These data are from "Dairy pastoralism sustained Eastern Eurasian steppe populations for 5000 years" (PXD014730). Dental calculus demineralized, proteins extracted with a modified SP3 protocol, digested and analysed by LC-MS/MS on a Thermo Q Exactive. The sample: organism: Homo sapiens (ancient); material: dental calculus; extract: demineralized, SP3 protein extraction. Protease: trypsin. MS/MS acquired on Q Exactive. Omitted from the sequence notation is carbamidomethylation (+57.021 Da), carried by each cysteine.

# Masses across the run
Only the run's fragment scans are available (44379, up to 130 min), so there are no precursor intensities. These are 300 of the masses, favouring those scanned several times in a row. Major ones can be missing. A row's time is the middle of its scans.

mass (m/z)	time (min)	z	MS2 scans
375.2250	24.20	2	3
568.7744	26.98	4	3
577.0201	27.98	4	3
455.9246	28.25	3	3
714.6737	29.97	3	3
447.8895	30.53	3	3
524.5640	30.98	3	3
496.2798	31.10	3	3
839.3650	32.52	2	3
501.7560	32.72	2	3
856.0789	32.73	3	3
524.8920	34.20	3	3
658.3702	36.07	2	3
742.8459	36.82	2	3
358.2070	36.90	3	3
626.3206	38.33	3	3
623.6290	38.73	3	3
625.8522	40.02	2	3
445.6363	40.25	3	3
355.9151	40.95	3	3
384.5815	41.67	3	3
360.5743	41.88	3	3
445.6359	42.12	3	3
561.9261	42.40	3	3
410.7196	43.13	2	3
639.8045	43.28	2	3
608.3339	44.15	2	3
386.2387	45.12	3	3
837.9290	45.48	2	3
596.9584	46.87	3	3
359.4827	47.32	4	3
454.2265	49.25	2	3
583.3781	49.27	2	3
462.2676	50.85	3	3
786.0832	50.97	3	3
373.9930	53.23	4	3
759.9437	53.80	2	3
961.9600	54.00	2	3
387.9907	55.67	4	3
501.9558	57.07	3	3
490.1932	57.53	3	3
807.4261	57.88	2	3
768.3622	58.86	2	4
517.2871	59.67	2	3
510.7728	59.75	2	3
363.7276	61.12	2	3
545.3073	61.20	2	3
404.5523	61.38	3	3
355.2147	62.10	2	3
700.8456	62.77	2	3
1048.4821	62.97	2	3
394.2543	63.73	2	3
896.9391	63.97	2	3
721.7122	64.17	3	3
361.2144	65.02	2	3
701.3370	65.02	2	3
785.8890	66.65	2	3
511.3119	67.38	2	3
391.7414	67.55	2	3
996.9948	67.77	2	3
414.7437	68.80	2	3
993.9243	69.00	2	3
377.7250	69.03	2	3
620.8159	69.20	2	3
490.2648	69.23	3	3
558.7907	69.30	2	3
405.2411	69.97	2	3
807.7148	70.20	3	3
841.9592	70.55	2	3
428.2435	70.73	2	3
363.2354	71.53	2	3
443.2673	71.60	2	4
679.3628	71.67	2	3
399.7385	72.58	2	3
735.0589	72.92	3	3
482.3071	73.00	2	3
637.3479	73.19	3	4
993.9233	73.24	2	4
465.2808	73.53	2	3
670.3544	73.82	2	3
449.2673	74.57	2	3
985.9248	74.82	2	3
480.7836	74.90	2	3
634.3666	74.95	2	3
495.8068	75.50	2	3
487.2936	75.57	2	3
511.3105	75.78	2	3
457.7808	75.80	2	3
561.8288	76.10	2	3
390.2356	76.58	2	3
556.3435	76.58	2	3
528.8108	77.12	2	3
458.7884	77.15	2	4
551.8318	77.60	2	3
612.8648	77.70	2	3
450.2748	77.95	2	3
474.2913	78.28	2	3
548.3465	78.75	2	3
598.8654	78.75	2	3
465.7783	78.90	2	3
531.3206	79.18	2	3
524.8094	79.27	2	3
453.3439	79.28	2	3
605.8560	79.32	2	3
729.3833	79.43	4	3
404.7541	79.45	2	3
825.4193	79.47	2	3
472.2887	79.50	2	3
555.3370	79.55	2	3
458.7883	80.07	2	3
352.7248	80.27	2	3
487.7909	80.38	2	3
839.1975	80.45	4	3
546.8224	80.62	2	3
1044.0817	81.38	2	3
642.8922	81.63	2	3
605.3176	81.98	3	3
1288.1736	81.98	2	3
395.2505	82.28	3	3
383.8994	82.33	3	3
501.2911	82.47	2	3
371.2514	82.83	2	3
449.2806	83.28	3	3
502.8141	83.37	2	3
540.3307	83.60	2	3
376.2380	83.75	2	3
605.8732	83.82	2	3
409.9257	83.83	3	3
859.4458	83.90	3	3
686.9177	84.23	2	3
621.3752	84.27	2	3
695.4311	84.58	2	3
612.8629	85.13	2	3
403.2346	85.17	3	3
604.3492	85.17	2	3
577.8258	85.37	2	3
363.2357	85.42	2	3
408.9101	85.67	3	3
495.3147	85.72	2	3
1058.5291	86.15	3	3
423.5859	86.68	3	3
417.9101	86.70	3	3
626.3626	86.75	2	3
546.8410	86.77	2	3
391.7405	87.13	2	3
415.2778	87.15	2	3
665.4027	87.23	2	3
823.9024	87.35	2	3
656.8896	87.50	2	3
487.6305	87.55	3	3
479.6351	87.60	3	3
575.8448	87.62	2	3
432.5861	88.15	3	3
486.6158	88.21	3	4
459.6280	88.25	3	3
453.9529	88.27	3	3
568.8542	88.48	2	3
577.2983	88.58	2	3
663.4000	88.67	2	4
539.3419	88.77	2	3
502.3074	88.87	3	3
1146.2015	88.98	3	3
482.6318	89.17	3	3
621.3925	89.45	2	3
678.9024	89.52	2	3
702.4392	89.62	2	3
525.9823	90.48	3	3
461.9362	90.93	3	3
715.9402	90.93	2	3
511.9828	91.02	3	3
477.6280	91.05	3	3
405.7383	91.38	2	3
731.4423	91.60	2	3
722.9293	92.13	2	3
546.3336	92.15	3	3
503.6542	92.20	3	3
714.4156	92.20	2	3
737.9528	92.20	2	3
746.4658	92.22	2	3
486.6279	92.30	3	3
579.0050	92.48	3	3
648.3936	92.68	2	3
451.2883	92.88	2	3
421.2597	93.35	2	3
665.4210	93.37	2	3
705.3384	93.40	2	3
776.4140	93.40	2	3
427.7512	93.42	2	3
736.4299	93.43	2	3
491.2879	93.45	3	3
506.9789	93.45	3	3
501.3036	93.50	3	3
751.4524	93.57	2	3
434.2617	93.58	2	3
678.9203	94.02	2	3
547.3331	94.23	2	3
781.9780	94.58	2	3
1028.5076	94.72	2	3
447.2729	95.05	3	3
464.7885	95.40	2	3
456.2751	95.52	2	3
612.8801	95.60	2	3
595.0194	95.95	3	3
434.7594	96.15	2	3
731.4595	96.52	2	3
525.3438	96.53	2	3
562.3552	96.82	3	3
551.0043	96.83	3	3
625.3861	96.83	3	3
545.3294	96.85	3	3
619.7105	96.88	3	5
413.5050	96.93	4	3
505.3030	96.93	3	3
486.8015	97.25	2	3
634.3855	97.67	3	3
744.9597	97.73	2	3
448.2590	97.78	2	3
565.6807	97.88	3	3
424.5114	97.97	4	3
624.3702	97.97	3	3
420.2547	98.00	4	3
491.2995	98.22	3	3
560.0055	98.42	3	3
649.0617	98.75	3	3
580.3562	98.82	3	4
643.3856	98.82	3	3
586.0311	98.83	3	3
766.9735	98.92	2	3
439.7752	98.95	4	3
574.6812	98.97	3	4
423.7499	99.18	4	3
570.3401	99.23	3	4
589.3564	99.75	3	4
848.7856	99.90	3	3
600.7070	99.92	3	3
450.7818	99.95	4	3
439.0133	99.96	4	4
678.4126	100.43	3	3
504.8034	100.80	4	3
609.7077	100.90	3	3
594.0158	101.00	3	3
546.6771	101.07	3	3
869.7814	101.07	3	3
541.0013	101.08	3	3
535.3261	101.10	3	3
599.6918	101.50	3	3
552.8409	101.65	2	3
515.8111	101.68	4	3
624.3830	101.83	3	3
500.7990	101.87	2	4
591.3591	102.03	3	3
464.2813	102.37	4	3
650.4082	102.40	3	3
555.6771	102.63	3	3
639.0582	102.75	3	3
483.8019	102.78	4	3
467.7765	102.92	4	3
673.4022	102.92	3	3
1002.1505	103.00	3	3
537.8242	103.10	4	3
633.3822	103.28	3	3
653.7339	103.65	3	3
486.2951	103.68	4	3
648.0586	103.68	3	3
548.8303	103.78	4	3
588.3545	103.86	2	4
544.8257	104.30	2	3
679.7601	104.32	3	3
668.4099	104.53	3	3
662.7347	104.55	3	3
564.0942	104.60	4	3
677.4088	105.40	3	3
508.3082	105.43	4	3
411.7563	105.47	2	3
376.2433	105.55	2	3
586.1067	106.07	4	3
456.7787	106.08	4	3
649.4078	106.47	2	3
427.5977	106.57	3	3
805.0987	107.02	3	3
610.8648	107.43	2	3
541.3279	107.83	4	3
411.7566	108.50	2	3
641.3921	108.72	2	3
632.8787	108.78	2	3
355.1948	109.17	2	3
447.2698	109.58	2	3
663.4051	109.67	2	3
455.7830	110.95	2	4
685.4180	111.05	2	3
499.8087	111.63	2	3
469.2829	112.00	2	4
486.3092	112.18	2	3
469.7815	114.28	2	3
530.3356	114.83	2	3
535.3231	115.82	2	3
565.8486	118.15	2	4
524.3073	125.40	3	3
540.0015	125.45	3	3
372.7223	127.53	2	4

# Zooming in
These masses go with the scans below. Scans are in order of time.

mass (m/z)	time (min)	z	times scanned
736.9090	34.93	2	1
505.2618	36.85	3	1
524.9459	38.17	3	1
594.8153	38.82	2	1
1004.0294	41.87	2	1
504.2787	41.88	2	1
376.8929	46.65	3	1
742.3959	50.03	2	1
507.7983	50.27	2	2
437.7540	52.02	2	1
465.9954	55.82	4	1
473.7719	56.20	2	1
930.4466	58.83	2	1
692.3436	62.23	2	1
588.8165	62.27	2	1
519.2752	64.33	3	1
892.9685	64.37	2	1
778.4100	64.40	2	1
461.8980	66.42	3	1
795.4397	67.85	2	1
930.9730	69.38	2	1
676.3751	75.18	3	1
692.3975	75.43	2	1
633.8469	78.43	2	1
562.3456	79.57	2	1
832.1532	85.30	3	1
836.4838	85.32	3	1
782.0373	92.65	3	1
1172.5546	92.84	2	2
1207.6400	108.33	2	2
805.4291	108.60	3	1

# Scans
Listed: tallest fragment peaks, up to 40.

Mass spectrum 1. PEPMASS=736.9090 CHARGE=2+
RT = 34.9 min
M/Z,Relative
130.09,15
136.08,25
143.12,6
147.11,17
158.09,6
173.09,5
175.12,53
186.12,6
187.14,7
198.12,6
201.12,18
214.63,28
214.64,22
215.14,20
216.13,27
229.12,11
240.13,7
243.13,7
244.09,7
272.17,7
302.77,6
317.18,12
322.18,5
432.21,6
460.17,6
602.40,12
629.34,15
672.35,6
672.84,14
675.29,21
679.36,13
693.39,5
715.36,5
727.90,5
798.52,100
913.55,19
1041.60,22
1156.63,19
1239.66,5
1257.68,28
Annotated peaks:
- 798.52: y7
- 175.12: y1
- 1257.68: y11
- 216.13: b2
- 1041.60: y9
- 675.29: b6
- 1156.63: y10
- 913.55: y8
- 629.34: y11++
- 317.18: b3
- 602.40: y5
- 244.09: int(DQ)
- 460.17: int(TDQD)
- 432.21: b4
- 158.09: y1-NH3
- 198.12: b2-H2O
- 727.90: prec-H2O++
- 693.39: y12++
- 1239.66: y11-H2O
Candidate: SKTDQDPVSVLKR - confident

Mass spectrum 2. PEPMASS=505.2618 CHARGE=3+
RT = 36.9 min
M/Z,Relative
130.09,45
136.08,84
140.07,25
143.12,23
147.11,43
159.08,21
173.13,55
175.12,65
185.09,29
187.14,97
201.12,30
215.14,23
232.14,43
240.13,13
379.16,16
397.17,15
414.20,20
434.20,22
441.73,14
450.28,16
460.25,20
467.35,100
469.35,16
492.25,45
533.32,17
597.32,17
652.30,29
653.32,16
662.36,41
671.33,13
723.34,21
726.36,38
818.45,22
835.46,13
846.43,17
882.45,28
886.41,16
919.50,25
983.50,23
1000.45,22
Annotated peaks:
- 492.25: y8++
- 130.09: y1-NH3
- 147.11: y1
- 662.36: y5-CH4SO
- 726.36: y5
- 882.45: y7
- 919.50: y8-CH4SO
- 983.50: y8
- 818.45: y7-CH4SO
- 460.25: y8-CH4SO++
- 414.20: b4-H2O
- 597.32: y4
- 533.32: y4-CH4SO
- 450.28: y3
- 441.73: y7++
- 671.33: b7-H2O
Candidate: QTTTVTGVEM[Oxidation]FRK - confident

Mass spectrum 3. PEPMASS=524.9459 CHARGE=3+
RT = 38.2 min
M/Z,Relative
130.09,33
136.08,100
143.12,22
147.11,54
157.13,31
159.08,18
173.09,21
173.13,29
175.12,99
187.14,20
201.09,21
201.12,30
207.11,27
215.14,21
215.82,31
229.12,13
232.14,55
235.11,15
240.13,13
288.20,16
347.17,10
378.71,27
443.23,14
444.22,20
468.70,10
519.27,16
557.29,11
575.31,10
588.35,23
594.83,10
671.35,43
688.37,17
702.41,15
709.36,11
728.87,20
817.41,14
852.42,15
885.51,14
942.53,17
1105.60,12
Annotated peaks:
- 175.12: y1
- 232.14: y2
- 671.35: b12++
- 378.71: y7++
- 728.87: y13-NH3++
- 444.22: y4
- 688.37: b6
- 519.27: prec-NH3+++
- 443.23: y8++
- 817.41: b7
- 557.29: y10++
- 347.17: y3
Candidate: VGFRVEEGVRPDGR - confident

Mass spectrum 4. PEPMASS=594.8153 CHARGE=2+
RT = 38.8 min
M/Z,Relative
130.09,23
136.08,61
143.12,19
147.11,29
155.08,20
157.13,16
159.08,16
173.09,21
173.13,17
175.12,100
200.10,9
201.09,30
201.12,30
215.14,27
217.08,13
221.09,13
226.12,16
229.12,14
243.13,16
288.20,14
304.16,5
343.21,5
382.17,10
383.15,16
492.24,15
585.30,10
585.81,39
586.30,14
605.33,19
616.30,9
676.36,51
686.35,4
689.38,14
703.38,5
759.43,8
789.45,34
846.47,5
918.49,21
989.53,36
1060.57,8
Annotated peaks:
- 175.12: y1
- 676.36: y6
- 585.81: prec-H2O++
- 989.53: y9
- 789.45: y7
- 201.09: int(AE)
- 215.14: int(IT)
- 918.49: y8
- 173.09: int(AE-CO)
- 605.33: y5
- 243.13: int(EI)
- 383.15: b4-NH3
- 492.24: y4
- 586.30: prec-NH3++
- 217.08: int(SE)
- 382.17: b4-H2O
- 200.10: b2
- 1060.57: y10
- 304.16: y2
Candidate: QAAEIAITSER - confident

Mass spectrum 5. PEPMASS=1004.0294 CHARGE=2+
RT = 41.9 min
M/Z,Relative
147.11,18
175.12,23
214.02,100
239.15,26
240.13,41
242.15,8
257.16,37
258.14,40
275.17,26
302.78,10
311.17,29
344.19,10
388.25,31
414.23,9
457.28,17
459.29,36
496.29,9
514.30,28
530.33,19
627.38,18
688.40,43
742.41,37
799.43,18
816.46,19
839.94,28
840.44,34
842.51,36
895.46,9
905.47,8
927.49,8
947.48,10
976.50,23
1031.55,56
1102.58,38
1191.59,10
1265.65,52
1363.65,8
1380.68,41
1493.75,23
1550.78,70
Annotated peaks:
- 1550.78: y15
- 1031.55: y10
- 1265.65: y12
- 688.40: y7
- 1380.68: y13
- 258.14: y2-NH3
- 1102.58: y11
- 742.41: b7
- 257.16: y2-H2O
- 459.29: y4
- 840.44: y16++ isotope
- 388.25: y3
- 311.17: b3-H2O
- 514.30: b5
- 839.94: y16++
- 275.17: y2
- 1493.75: y14
- 976.50: b9
- 816.46: y8
- 530.33: y5
- 799.43: y8-NH3
- 147.11: y1
- 627.38: b6
- 457.28: b4
- 1191.59: b11
- 947.48: y18++
- 344.19: int(SQK)
- 496.29: b5-H2O
- 414.23: int(KGLD)
- 895.46: y17-NH3++
- 927.49: y9-NH3
- 242.15: int(LQ)
- 905.47: b8
- 1363.65: y13-NH3
Candidate: ISQKGLDYASQQGTAALQK - confident

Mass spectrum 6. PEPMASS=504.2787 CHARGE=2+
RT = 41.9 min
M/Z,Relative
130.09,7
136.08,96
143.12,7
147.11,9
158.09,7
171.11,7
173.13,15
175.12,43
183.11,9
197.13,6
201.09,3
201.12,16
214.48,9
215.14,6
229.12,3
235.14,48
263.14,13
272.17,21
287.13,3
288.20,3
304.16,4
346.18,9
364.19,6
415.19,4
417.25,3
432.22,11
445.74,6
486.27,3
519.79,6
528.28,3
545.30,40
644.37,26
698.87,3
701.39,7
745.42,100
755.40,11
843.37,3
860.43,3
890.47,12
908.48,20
Annotated peaks:
- 745.42: y6
- 136.08: immonium Y
- 235.14: a2
- 175.12: y1
- 545.30: y4
- 644.37: y5
- 908.48: y7
- 201.12: int(TV)
- 173.13: int(TV-CO)
- 263.14: b2
- 890.47: y7-H2O
- 432.22: y3
- 346.18: b3-H2O
- 183.11: int(TV-H2O)
- 158.09: y1-NH3
- 445.74: y7-H2O++
- 364.19: b3
- 304.16: y2
- 415.19: y3-NH3
- 287.13: y2-NH3
- 528.28: y4-NH3
Candidate: VYTVLQER - confident

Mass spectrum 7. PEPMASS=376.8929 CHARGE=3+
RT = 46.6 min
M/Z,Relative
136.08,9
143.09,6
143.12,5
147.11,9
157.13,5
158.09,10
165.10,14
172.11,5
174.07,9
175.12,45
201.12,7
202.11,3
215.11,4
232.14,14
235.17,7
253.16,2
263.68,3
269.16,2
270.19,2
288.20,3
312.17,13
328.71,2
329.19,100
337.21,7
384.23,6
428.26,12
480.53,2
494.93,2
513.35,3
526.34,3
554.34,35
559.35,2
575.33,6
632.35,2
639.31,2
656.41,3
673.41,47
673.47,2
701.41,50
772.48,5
Annotated peaks:
- 329.19: y3
- 701.41: b6
- 673.41: a6
- 175.12: y1
- 554.34: b5
- 165.10: y3++
- 232.14: y2
- 312.17: y3-NH3
- 428.26: y4
- 158.09: y1-NH3
- 384.23: b3
- 575.33: y5
- 215.11: y2-NH3
- 526.34: a5
- 253.16: b2-NH3
- 270.19: b2
- 632.35: y6
- 269.16: b5-NH3++
Candidate: LRNLGFVPGR - confident

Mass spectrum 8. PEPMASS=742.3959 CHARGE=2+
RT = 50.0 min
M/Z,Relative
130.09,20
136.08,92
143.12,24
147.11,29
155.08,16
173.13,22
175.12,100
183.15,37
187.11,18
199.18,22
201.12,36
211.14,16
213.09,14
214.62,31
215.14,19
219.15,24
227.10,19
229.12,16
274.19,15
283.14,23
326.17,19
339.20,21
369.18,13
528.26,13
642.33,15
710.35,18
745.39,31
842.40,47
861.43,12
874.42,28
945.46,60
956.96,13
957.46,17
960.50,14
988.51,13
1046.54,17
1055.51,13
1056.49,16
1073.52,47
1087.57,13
Annotated peaks:
- 175.12: y1
- 945.46: y9
- 1073.52: y10
- 201.12: b2
- 745.39: y7
- 874.42: y8
- 173.13: a2
- 339.20: int(PIQ)
- 1056.49: y10-NH3
- 274.19: y2
- 642.33: y12++
- 1055.51: y10-H2O
- 528.26: y10-H2O++
Candidate: LSPIQAEGADEVVR - confident

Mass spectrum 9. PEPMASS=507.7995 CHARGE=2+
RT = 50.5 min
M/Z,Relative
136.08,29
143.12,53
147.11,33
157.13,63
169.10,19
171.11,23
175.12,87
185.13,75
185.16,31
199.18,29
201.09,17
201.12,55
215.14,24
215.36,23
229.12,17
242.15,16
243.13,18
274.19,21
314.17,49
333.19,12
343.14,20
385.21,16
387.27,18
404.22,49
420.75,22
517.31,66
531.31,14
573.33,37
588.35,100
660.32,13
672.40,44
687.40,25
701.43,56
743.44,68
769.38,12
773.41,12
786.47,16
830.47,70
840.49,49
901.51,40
Annotated peaks:
- 588.35: y6
- 175.12: y1
- 185.13: b2
- 830.47: y8
- 517.31: y5
- 157.13: a2
- 701.43: y7
- 404.22: y4
- 314.17: b3
- 901.51: y9
- 215.14: int(EL-CO)
- 243.13: int(EL)
- 201.09: int(AE)
- 385.21: int(AELA)
- 333.19: y3
Candidate: LAELAIASAR - confident

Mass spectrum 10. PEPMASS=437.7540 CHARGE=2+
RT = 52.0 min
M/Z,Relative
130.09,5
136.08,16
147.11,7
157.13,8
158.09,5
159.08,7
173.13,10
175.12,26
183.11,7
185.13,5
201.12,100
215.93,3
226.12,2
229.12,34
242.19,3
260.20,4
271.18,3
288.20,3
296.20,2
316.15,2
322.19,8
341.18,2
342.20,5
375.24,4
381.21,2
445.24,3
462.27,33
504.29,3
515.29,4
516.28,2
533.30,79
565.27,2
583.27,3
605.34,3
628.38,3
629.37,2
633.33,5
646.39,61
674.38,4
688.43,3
Annotated peaks:
- 201.12: a2
- 533.30: y5
- 646.39: y6
- 229.12: b2
- 462.27: y4
- 175.12: y1
- 157.13: int(LA-CO)
- 159.08: int(AS)
- 342.20: b3
- 185.13: int(LA)
- 158.09: y1-NH3
- 375.24: y3
- 515.29: y5-H2O
- 288.20: y2
- 271.18: y2-NH3
- 445.24: y4-NH3
- 628.38: y6-H2O
- 629.37: y6-NH3
- 516.28: y5-NH3
Candidate: DLLASSLR - confident

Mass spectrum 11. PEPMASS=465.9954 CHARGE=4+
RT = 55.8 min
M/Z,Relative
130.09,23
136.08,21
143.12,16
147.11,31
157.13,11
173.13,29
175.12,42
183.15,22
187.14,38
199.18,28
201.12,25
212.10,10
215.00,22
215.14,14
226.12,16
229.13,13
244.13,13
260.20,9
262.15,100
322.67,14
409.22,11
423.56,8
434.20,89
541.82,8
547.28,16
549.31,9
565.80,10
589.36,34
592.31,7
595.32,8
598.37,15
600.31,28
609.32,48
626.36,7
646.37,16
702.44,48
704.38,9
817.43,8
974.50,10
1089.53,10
Annotated peaks:
- 262.15: y2
- 434.20: y4
- 609.32: b12++
- 175.12: y1
- 600.31: b12-H2O++
- 547.28: y5
- 226.12: b2-H2O
- 322.67: y6++
- 244.13: b2
- 565.80: b11++
Candidate: KN[Deamidated]AGILRDFGGSPIGN[Deamidated]SR - fairly confident

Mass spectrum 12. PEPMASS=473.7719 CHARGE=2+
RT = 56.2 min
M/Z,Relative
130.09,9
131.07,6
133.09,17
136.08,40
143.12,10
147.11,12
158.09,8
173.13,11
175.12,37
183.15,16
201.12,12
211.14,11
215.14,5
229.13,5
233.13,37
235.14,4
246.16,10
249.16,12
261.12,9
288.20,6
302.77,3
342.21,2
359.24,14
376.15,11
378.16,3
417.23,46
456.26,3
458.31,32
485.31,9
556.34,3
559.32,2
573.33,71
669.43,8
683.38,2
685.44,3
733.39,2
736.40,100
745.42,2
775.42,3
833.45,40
Annotated peaks:
- 736.40: y6
- 573.33: y5
- 417.23: y7++
- 136.08: immonium Y
- 833.45: y7
- 233.13: int(PY-CO)
- 175.12: y1
- 458.31: y4
- 183.15: a2
- 359.24: y3
- 376.15: int(PYD)
- 211.14: b2
- 246.16: y2
- 261.12: int(PY)
- 158.09: y1-NH3
- 229.13: y2-NH3
- 378.16: int(YDV)
- 342.21: y3-NH3
Candidate: LPYDVLAR - confident

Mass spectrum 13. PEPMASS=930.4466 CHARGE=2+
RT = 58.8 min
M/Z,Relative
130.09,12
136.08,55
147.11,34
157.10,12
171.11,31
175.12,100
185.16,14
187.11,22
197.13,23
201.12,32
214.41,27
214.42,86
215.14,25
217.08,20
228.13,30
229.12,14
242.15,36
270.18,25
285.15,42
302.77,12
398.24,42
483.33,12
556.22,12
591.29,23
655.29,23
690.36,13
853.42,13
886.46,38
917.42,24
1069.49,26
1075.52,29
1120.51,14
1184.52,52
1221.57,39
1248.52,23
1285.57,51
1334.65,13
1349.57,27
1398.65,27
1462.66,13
Annotated peaks:
- 175.12: y1
- 136.08: immonium Y
- 1184.52: y10-CH4SO
- 1285.57: y11-CH4SO
- 398.24: b4
- 285.15: int(GVQ)
- 171.11: b2
- 1398.65: y12-CH4SO
- 1349.57: y11
- 1069.49: y9-CH4SO
- 270.18: b3
- 917.42: y7
- 1248.52: y10
- 591.29: y5-CH4SO
- 655.29: y5
- 690.36: y6-CH4SO
- 853.42: y7-CH4SO
- 1462.66: y12
- 556.22: y4
Candidate: LGVQLTDSEYVVM[Oxidation]SM[Oxidation]R - confident

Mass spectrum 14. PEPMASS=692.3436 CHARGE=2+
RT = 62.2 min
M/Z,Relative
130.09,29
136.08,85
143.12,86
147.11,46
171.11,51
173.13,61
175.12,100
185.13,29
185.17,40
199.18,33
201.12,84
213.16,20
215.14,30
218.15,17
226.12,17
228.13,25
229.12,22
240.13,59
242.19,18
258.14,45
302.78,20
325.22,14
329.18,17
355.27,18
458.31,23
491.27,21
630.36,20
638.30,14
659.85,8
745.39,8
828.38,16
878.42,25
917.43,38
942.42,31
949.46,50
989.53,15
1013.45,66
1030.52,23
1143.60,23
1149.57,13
Annotated peaks:
- 143.12: a2
- 201.12: y2-NH3
- 1013.45: y8
- 240.13: b3-H2O
- 171.11: b2
- 949.46: y8-CH4SO
- 147.11: y1
- 258.14: b3
- 942.42: y7
- 185.13: int(LA)
- 130.09: y1-NH3
- 878.42: y7-CH4SO
- 491.27: y4
- 218.15: y2
- 828.38: y6
- 638.30: y5
- 1149.57: y10-CH4SO
Candidate: GISLANW[Trp->Kynurenin]M[Oxidation]CLAK - fairly confident

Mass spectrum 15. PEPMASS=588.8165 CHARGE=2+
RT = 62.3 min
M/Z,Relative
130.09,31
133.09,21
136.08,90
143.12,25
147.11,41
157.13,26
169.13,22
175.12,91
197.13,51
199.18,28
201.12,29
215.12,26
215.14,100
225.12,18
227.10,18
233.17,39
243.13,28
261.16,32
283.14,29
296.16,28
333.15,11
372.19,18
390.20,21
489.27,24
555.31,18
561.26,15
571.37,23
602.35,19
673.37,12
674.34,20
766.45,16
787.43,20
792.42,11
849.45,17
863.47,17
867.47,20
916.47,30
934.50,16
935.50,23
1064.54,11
Annotated peaks:
- 215.14: a2
- 147.11: y1
- 261.16: y2
- 130.09: y1-NH3
- 916.47: b8
- 296.16: b3-H2O
- 243.13: b2
- 489.27: y4
- 390.20: y3
- 787.43: b7
- 602.35: y5
- 372.19: y3-H2O
- 225.12: b2-H2O
- 863.47: y7
- 934.50: y8
- 333.15: int(AAW[Trp->Kynurenin])
- 792.42: y6
Candidate: ELAAW[Trp->Kynurenin]LVENK - fairly confident

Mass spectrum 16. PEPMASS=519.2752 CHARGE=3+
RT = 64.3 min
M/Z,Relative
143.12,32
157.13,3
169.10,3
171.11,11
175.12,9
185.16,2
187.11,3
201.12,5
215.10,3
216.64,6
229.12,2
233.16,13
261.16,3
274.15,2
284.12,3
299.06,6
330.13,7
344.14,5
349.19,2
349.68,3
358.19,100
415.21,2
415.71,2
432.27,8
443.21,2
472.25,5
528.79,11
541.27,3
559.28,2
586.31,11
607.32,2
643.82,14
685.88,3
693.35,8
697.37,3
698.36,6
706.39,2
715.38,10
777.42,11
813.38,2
Annotated peaks:
- 358.19: y6++
- 143.12: a2
- 643.82: y11++
- 171.11: b2
- 586.31: y10++
- 528.79: y9++
- 715.38: y6
- 175.12: y1
- 693.35: y12++
- 432.27: y3
- 330.13: int(VDD)
- 698.36: y6-NH3
- 216.64: y3++
- 472.25: y8++
- 344.14: int(DDI)
- 201.12: int(DI-CO)
- 697.37: y6-H2O
- 349.68: y6-NH3++
- 284.12: int(DPA)
- 541.27: int(PADTR)
- 215.10: int(VD)
- 187.11: int(VD-CO)
- 169.10: int(PA)
- 813.38: y7-NH3
- 229.12: int(DI)
- 415.71: y7++
- 349.19: y6-H2O++
- 274.15: y4++
- 443.21: int(LVDD)
Candidate: GLVDDIIDPADTRR - confident

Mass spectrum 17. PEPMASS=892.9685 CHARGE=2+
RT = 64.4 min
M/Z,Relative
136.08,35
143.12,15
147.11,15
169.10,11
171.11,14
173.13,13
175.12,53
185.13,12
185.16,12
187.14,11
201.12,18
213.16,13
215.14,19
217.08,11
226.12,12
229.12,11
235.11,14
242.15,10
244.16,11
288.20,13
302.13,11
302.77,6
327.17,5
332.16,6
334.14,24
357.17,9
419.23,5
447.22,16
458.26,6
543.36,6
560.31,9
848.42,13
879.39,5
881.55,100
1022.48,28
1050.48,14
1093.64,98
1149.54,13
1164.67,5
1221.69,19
Annotated peaks:
- 881.55: y8
- 1093.64: y10
- 175.12: y1
- 1221.69: y12
- 215.14: b2
- 288.20: y2
- 226.12: int(PQ)
- 185.13: int(LA)
- 169.10: int(AP)
- 187.14: a2
- 217.08: int(TD)
- 242.15: int(QL)
- 543.36: y5
- 1164.67: y11
Candidate: ITDSM[Oxidation]GAPDPQLALAIR - confident

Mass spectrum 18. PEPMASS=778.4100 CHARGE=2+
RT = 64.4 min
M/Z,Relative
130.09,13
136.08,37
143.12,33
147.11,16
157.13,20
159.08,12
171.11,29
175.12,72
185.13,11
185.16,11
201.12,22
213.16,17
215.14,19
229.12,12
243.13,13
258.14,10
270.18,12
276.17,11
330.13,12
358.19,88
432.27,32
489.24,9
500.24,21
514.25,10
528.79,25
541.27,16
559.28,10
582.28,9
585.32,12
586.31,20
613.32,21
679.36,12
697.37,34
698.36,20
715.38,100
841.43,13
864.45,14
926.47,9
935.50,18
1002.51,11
Same neutral mass as scan 16, in a different charge state and at about the same time. Recurring here: scan 16's b2, y1, y3, y6, y9++ and y10++.
Annotated peaks:
- 715.38: y6
- 175.12: y1
- 697.37: y6-H2O
- 143.12: a2
- 432.27: y3
- 171.11: b2
- 528.79: y9++
- 201.12: int(DI-CO)
- 613.32: b6
- 500.24: b5
- 586.31: y10++
- 698.36: y6-NH3
- 213.16: int(LV)
- 541.27: int(PADTR)
- 841.43: b8
- 270.18: b3
- 585.32: a6
- 330.13: int(VDD)
- 229.12: int(DI)
- 185.16: int(LV-CO)
- 926.47: y8-NH3
Candidate: GLVDDIIDPADTRR - confident

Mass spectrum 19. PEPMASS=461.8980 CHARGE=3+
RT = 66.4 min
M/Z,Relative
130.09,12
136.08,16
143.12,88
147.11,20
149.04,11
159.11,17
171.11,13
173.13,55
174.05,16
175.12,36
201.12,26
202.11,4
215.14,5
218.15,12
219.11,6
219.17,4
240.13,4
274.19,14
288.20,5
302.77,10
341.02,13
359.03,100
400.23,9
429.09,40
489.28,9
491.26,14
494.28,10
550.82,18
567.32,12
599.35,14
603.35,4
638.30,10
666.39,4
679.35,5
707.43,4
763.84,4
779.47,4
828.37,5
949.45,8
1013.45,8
The same neutral mass as scan 14, in a different charge state, but 4 min later. The peaks in common include that scan's b2, y1, y2, y4, y5, y6 and y8.
Annotated peaks:
- 143.12: a2
- 201.12: y2-NH3
- 147.11: y1
- 491.26: y4
- 171.11: b2
- 218.15: y2
- 130.09: y1-NH3
- 638.30: y5
- 1013.45: y8
- 949.45: y8-CH4SO
- 828.37: y6
- 240.13: b3-H2O
Candidate: GISLANW[Trp->Kynurenin]M[Oxidation]CLAK - fairly confident

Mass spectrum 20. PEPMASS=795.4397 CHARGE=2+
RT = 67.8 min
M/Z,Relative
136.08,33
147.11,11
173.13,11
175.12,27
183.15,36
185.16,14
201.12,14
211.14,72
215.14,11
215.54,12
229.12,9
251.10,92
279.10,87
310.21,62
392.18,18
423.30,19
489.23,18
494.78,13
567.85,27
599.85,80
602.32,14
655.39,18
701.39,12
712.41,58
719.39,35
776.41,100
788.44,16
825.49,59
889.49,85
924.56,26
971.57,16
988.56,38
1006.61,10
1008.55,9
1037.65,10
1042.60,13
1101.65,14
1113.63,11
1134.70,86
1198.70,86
Annotated peaks:
- 776.41: y7
- 251.10: a2
- 279.10: b2
- 1134.70: y11-CH4SO
- 1198.70: y11
- 889.49: y8
- 599.85: y11++
- 211.14: int(LP)
- 310.21: int(PLV)
- 825.49: y8-CH4SO
- 712.41: y7-CH4SO
- 988.56: y9
- 183.15: int(LP-CO)
- 719.39: y6
- 136.08: immonium Y
- 567.85: y11-CH4SO++
- 924.56: y9-CH4SO
- 423.30: int(LPLV)
- 655.39: y6-CH4SO
- 392.18: b3
- 489.23: b4
- 1101.65: y10
- 602.32: b5
- 494.78: y9++
- 701.39: b6
- 147.11: y1
- 1037.65: y10-CH4SO
Candidate: DYLPLVLGPTAM[Oxidation]RK - confident

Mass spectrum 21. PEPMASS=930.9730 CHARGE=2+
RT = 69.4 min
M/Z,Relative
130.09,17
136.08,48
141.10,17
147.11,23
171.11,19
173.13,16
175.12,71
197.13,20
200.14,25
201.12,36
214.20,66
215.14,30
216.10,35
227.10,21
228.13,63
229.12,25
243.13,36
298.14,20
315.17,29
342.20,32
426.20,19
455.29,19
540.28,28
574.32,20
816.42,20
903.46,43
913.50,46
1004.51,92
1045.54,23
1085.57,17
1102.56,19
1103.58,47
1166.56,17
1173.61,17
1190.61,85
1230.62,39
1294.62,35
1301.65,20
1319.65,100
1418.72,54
Annotated peaks:
- 1319.65: y11
- 1004.51: y8
- 1190.61: y10
- 175.12: y1
- 228.13: b2
- 1418.72: y12
- 136.08: immonium Y
- 1103.58: y9
- 903.46: y7
- 201.12: int(VT)
- 216.10: int(SQ)
- 215.14: int(IT)
- 315.17: b3
- 540.28: y4
- 200.14: a2
- 229.12: int(VE)
- 1301.65: y11-H2O
- 816.42: y6
- 298.14: b3-NH3
- 197.13: int(IT-H2O)
- 426.20: b4-NH3
- 1085.57: y9-H2O
- 173.13: int(VT-CO)
Candidate: LNSQVESVTSYITTYR - confident

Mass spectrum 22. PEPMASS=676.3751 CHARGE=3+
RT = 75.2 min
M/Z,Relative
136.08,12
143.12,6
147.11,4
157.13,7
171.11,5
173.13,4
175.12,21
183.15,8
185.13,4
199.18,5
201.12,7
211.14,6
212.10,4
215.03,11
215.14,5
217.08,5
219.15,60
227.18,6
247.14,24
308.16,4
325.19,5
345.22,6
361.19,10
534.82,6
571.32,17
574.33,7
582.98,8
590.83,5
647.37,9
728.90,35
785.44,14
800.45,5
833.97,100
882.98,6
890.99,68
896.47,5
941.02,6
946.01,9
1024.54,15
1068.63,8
Annotated peaks:
- 833.97: y14++
- 890.99: y15++
- 219.15: a2
- 728.90: b12++
- 247.14: b2
- 175.12: y1
- 571.32: b5
- 1024.54: y9
- 785.44: y13++
- 136.08: immonium Y
- 361.19: b3
- 647.37: y11++
- 183.15: int(PL-CO)
- 345.22: y3
- 211.14: int(PL)
- 882.98: b15-NH3++
- 143.12: int(VA-CO)
- 171.11: int(VA)
- 590.83: y10++
- 325.19: int(NPL)
- 212.10: int(NP)
Candidate: FVNPLYIRPENIPEVAR - confident

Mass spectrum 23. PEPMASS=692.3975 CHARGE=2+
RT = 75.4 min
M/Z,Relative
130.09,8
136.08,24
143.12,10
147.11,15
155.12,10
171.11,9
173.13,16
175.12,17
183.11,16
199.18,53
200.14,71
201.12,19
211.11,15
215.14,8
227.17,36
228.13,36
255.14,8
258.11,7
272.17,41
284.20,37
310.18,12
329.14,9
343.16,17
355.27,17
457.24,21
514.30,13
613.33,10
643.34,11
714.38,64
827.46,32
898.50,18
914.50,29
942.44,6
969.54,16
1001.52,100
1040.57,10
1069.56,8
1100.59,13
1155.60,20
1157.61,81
Annotated peaks:
- 1001.52: y9
- 1157.61: y11
- 714.38: y6
- 199.18: a2
- 272.17: y2
- 284.20: b3
- 227.17: b2
- 827.46: y7
- 914.50: y8
- 201.12: int(SL)
- 175.12: y1
- 173.13: int(SL-CO)
- 183.11: int(SL-H2O)
- 1100.59: y10
- 514.30: y4
- 643.34: y5
- 143.12: int(LG-CO)
- 171.11: int(LG)
- 255.14: y2-NH3
Candidate: LLGVSSLAELEPR - confident

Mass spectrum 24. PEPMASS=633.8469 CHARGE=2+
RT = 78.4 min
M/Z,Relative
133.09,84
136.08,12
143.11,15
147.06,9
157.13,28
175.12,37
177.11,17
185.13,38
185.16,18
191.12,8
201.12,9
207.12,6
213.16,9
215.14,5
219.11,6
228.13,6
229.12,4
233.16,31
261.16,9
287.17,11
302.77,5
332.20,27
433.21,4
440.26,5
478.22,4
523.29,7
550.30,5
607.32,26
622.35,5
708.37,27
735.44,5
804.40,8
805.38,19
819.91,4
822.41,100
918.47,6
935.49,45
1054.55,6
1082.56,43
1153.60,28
Annotated peaks:
- 822.41: y7
- 935.49: y8
- 1082.56: y9
- 185.13: b2
- 175.12: y1
- 233.16: int(FI-CO)
- 157.13: a2
- 1153.60: y10
- 332.20: b3
- 708.37: y6
- 607.32: y5
- 805.38: y7-NH3
- 261.16: int(FI)
- 201.12: int(LD-CO)
- 191.12: int(AF-CO)
- 804.40: y7-H2O
- 918.47: y8-NH3
- 219.11: int(AF)
- 228.13: int(IN)
- 550.30: y4
- 229.12: int(LD)
- 433.21: int(GFLD)
Candidate: IAFINTGFLDR - confident

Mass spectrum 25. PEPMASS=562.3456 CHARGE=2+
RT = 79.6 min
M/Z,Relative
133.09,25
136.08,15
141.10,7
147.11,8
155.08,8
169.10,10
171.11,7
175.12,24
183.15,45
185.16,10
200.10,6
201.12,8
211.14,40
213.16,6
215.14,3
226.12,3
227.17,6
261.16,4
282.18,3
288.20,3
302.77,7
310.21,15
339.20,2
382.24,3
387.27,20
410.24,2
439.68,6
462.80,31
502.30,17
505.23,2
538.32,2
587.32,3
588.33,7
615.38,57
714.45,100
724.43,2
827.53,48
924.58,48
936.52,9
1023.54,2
Annotated peaks: none made
Candidate: no confident match

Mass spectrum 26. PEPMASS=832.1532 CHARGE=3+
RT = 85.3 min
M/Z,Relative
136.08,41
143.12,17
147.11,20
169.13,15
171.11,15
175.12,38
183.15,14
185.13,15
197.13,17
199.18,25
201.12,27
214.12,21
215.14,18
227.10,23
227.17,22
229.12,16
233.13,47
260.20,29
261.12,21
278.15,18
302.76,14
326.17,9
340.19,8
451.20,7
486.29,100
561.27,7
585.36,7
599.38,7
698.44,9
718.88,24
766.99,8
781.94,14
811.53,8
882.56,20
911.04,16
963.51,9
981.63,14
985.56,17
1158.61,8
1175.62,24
Annotated peaks:
- 486.29: y4
- 260.20: y2
- 214.12: b3
- 147.11: y1
- 882.56: y8
- 981.63: y9
- 698.44: y6
- 811.53: y7
- 340.19: int(LPE)
- 599.38: y5
Candidate: AAALNMIPTKTGAAQAVALVLPELK picked at isotope +3 - fairly confident

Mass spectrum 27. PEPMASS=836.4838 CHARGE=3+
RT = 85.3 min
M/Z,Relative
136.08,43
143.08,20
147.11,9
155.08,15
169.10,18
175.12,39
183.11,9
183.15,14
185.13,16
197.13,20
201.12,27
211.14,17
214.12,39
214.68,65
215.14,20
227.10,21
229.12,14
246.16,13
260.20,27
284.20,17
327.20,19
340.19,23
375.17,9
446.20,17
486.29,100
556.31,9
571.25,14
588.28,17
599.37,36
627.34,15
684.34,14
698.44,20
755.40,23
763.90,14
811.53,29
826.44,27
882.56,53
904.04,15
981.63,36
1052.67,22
Annotated peaks:
- 486.29: y4
- 882.56: y8
- 214.12: b3
- 599.37: y5
- 981.63: y9
- 811.53: y7
- 260.20: y2
- 340.19: int(LPE)
- 1052.67: y10
- 227.10: int(PE)
- 143.08: b2
- 698.44: y6
- 327.20: b4
- 211.14: int(IP)
- 284.20: int(VAL)
- 588.28: b6
- 446.20: int(ALNM[Oxidation])
- 185.13: int(AL)
- 904.04: y18++
- 183.15: int(IP-CO)
- 571.25: b6-NH3
- 763.90: b16++
- 684.34: b7-NH3
- 375.17: int(LNM[Oxidation])
- 556.31: int(PTKTGA)
- 147.11: y1
Candidate: AAALNM[Oxidation]IPTKTGAAQAVALVLPELK - confident

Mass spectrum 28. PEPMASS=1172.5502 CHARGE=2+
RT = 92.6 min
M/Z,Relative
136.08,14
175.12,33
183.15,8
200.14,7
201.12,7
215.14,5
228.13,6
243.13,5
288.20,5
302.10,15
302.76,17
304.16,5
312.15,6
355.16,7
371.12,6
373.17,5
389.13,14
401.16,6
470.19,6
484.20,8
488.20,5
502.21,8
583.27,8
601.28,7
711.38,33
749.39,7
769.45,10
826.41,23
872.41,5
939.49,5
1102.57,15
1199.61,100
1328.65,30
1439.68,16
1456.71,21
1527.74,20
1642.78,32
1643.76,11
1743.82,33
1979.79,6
Annotated peaks:
- 1199.61: y9
- 711.38: y5
- 175.12: y1
- 1743.82: y14
- 1642.78: y13
- 1328.65: y10
- 826.41: y6
- 1456.71: y11
- 1527.74: y12
- 1439.68: y11-NH3
- 302.10: int(N[Deamidated]GE)
- 389.13: int(SN[Deamidated]GE)
- 136.08: immonium Y
- 502.21: b5
- 484.20: b5-H2O
- 583.27: b6-H2O
- 601.28: b6
- 201.12: b2
- 355.16: b4-H2O
- 401.16: int(N[Deamidated]GEV)
- 939.49: y7
- 373.17: b4
- 243.13: int(LE)
- 872.41: y14++
- 215.14: int(LE-CO)
- 304.16: y2
Candidate: LSN[Deamidated]GEVTDAQEPYLDFFLER - fairly confident

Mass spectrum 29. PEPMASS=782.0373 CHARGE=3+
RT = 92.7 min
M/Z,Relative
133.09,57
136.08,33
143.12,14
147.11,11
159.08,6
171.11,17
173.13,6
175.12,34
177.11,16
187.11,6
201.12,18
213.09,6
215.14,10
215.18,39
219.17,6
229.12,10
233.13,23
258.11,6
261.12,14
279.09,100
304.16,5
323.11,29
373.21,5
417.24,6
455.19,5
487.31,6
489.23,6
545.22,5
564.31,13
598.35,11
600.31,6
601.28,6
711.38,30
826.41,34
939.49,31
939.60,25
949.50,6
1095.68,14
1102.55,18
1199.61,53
Same neutral mass as scan 28, in a different charge state and at about the same time. Recurring here: that scan's b2, b6, y1, y2, y5, y6, y7 and y9.
Annotated peaks:
- 1199.61: y9
- 175.12: y1
- 826.41: y6
- 136.08: immonium Y
- 939.49: y7
- 711.38: y5
- 201.12: b2
- 1102.55: y8
- 564.31: y4
- 601.28: b6
- 173.13: a2
- 600.31: y9++
- 489.23: int(PYLD)
- 417.24: y3
- 304.16: y2
Candidate: LSN[Deamidated]GEVTDAQEPYLDFFLER - fairly confident

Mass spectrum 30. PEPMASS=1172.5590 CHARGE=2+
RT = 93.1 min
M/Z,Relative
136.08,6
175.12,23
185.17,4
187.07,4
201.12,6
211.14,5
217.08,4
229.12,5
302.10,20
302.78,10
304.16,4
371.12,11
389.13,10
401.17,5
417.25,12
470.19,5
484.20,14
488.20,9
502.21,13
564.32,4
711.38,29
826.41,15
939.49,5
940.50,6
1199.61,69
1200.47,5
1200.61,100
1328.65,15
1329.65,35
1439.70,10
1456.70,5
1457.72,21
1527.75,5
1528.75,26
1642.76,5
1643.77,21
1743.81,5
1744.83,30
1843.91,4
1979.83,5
The same neutral mass as scan 29, in a different charge state and at about the same time. The peaks in common include that scan's y1, y2, y3, y4, y5, y6, y7 and y9.
Annotated peaks:
- 1200.61: y9 isotope
- 1199.61: y9
- 711.38: y5
- 175.12: y1
- 302.10: int(N[Deamidated]GE)
- 826.41: y6
- 1328.65: y10
- 484.20: b5-H2O
- 502.21: b5
- 417.25: y3
- 389.13: int(SN[Deamidated]GE)
- 136.08: immonium Y
- 201.12: b2
- 401.17: int(N[Deamidated]GEV)
- 1456.70: y11
- 229.12: int(EV)
- 1642.76: y13
- 1527.75: y12
- 1743.81: y14
- 939.49: y7
- 304.16: y2
- 217.08: int(TD)
- 564.32: y4
- 187.07: int(GE)
Candidate: LSN[Deamidated]GEVTDAQEPYLDFFLER - fairly confident

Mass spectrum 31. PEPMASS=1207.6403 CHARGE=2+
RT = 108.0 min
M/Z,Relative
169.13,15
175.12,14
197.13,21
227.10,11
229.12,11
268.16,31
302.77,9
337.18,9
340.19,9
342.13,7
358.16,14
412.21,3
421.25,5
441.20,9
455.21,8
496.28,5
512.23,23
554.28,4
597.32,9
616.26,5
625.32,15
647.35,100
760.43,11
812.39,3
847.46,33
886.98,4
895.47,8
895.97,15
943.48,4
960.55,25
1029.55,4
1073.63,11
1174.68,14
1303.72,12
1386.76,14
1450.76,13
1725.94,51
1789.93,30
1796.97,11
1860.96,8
Annotated peaks:
- 647.35: y5
- 1725.94: y15-CH4SO
- 847.46: y7
- 268.16: int(PVA)
- 1789.93: y15
- 960.55: y8
- 197.13: int(PV)
- 169.13: int(PV-CO)
- 625.32: b6
- 895.97: y15++ isotope
- 358.16: b3
- 1174.68: y10
- 175.12: y1
- 1386.76: y12-CH4SO
- 1450.76: y12
- 1303.72: y11
- 229.12: b2
- 227.10: int(EP)
- 1796.97: y16-CH4SO
- 1073.63: y9
- 760.43: y6
- 441.20: int(DEPV)
- 340.19: int(PEI)
- 597.32: a6
- 895.47: y15++
- 455.21: b4
- 1860.96: y16
- 342.13: int(DEP)
- 421.25: y3
- 616.26: int(PEIM[Oxidation]E)
- 554.28: b5
Candidate: IDEPVAPEIM[Oxidation]ETLLSIPEFVR - fairly confident

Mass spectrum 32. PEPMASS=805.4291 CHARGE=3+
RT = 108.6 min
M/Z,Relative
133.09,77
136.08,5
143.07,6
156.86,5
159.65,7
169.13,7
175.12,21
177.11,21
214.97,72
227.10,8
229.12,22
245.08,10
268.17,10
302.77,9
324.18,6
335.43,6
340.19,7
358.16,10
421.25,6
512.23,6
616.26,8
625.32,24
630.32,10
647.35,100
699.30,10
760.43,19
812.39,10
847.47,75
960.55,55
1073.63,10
Same neutral mass as scan 31, at another charge. Recurring here: that scan's b6, y1, y3, y5, y6, y7, y8 and y9.
Annotated peaks:
- 647.35: y5
- 847.47: y7
- 960.55: y8
- 625.32: b6
- 229.12: b2
- 175.12: y1
- 760.43: y6
- 630.32: y5-NH3
- 245.08: int(DE)
- 1073.63: y9
- 268.17: int(PVA)
- 358.16: b3
- 227.10: int(EP)
- 616.26: int(PEIM[Oxidation]E)
- 340.19: int(PEI)
- 421.25: y3
- 324.18: y5++
Candidate: IDEPVAPEIM[Oxidation]ETLLSIPEFVR - fairly confident

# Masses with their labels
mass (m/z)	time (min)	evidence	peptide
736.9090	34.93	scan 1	SKTDQDPVSVLKR
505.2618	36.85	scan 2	QTTTVTGVEM[Oxidation]FRK
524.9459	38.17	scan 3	VGFRVEEGVRPDGR
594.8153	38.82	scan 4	QAAEIAITSER
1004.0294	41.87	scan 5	ISQKGLDYASQQGTAALQK
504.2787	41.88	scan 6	VYTVLQER
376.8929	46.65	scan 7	LRNLGFVPGR
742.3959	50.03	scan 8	LSPIQAEGADEVVR
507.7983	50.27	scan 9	LAELAIASAR
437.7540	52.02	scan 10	DLLASSLR
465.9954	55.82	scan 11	KN[Deamidated]AGILRDFGGSPIGN[Deamidated]SR
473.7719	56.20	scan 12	LPYDVLAR
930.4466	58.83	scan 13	LGVQLTDSEYVVM[Oxidation]SM[Oxidation]R
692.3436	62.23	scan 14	GISLANW[Trp->Kynurenin]M[Oxidation]CLAK
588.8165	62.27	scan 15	ELAAW[Trp->Kynurenin]LVENK
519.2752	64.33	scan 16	GLVDDIIDPADTRR
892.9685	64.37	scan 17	ITDSM[Oxidation]GAPDPQLALAIR
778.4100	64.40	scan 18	GLVDDIIDPADTRR
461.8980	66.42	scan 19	GISLANW[Trp->Kynurenin]M[Oxidation]CLAK
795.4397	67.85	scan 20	DYLPLVLGPTAM[Oxidation]RK
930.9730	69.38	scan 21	LNSQVESVTSYITTYR
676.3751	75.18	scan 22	FVNPLYIRPENIPEVAR
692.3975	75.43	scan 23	LLGVSSLAELEPR
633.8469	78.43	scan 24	IAFINTGFLDR
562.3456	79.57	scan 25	unknown
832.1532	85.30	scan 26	AAALNMIPTKTGAAQAVALVLPELK picked at isotope +3
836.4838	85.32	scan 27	AAALNM[Oxidation]IPTKTGAAQAVALVLPELK
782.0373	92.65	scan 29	LSN[Deamidated]GEVTDAQEPYLDFFLER
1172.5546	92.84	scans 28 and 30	LSN[Deamidated]GEVTDAQEPYLDFFLER
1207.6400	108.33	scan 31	IDEPVAPEIM[Oxidation]ETLLSIPEFVR
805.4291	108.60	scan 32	IDEPVAPEIM[Oxidation]ETLLSIPEFVR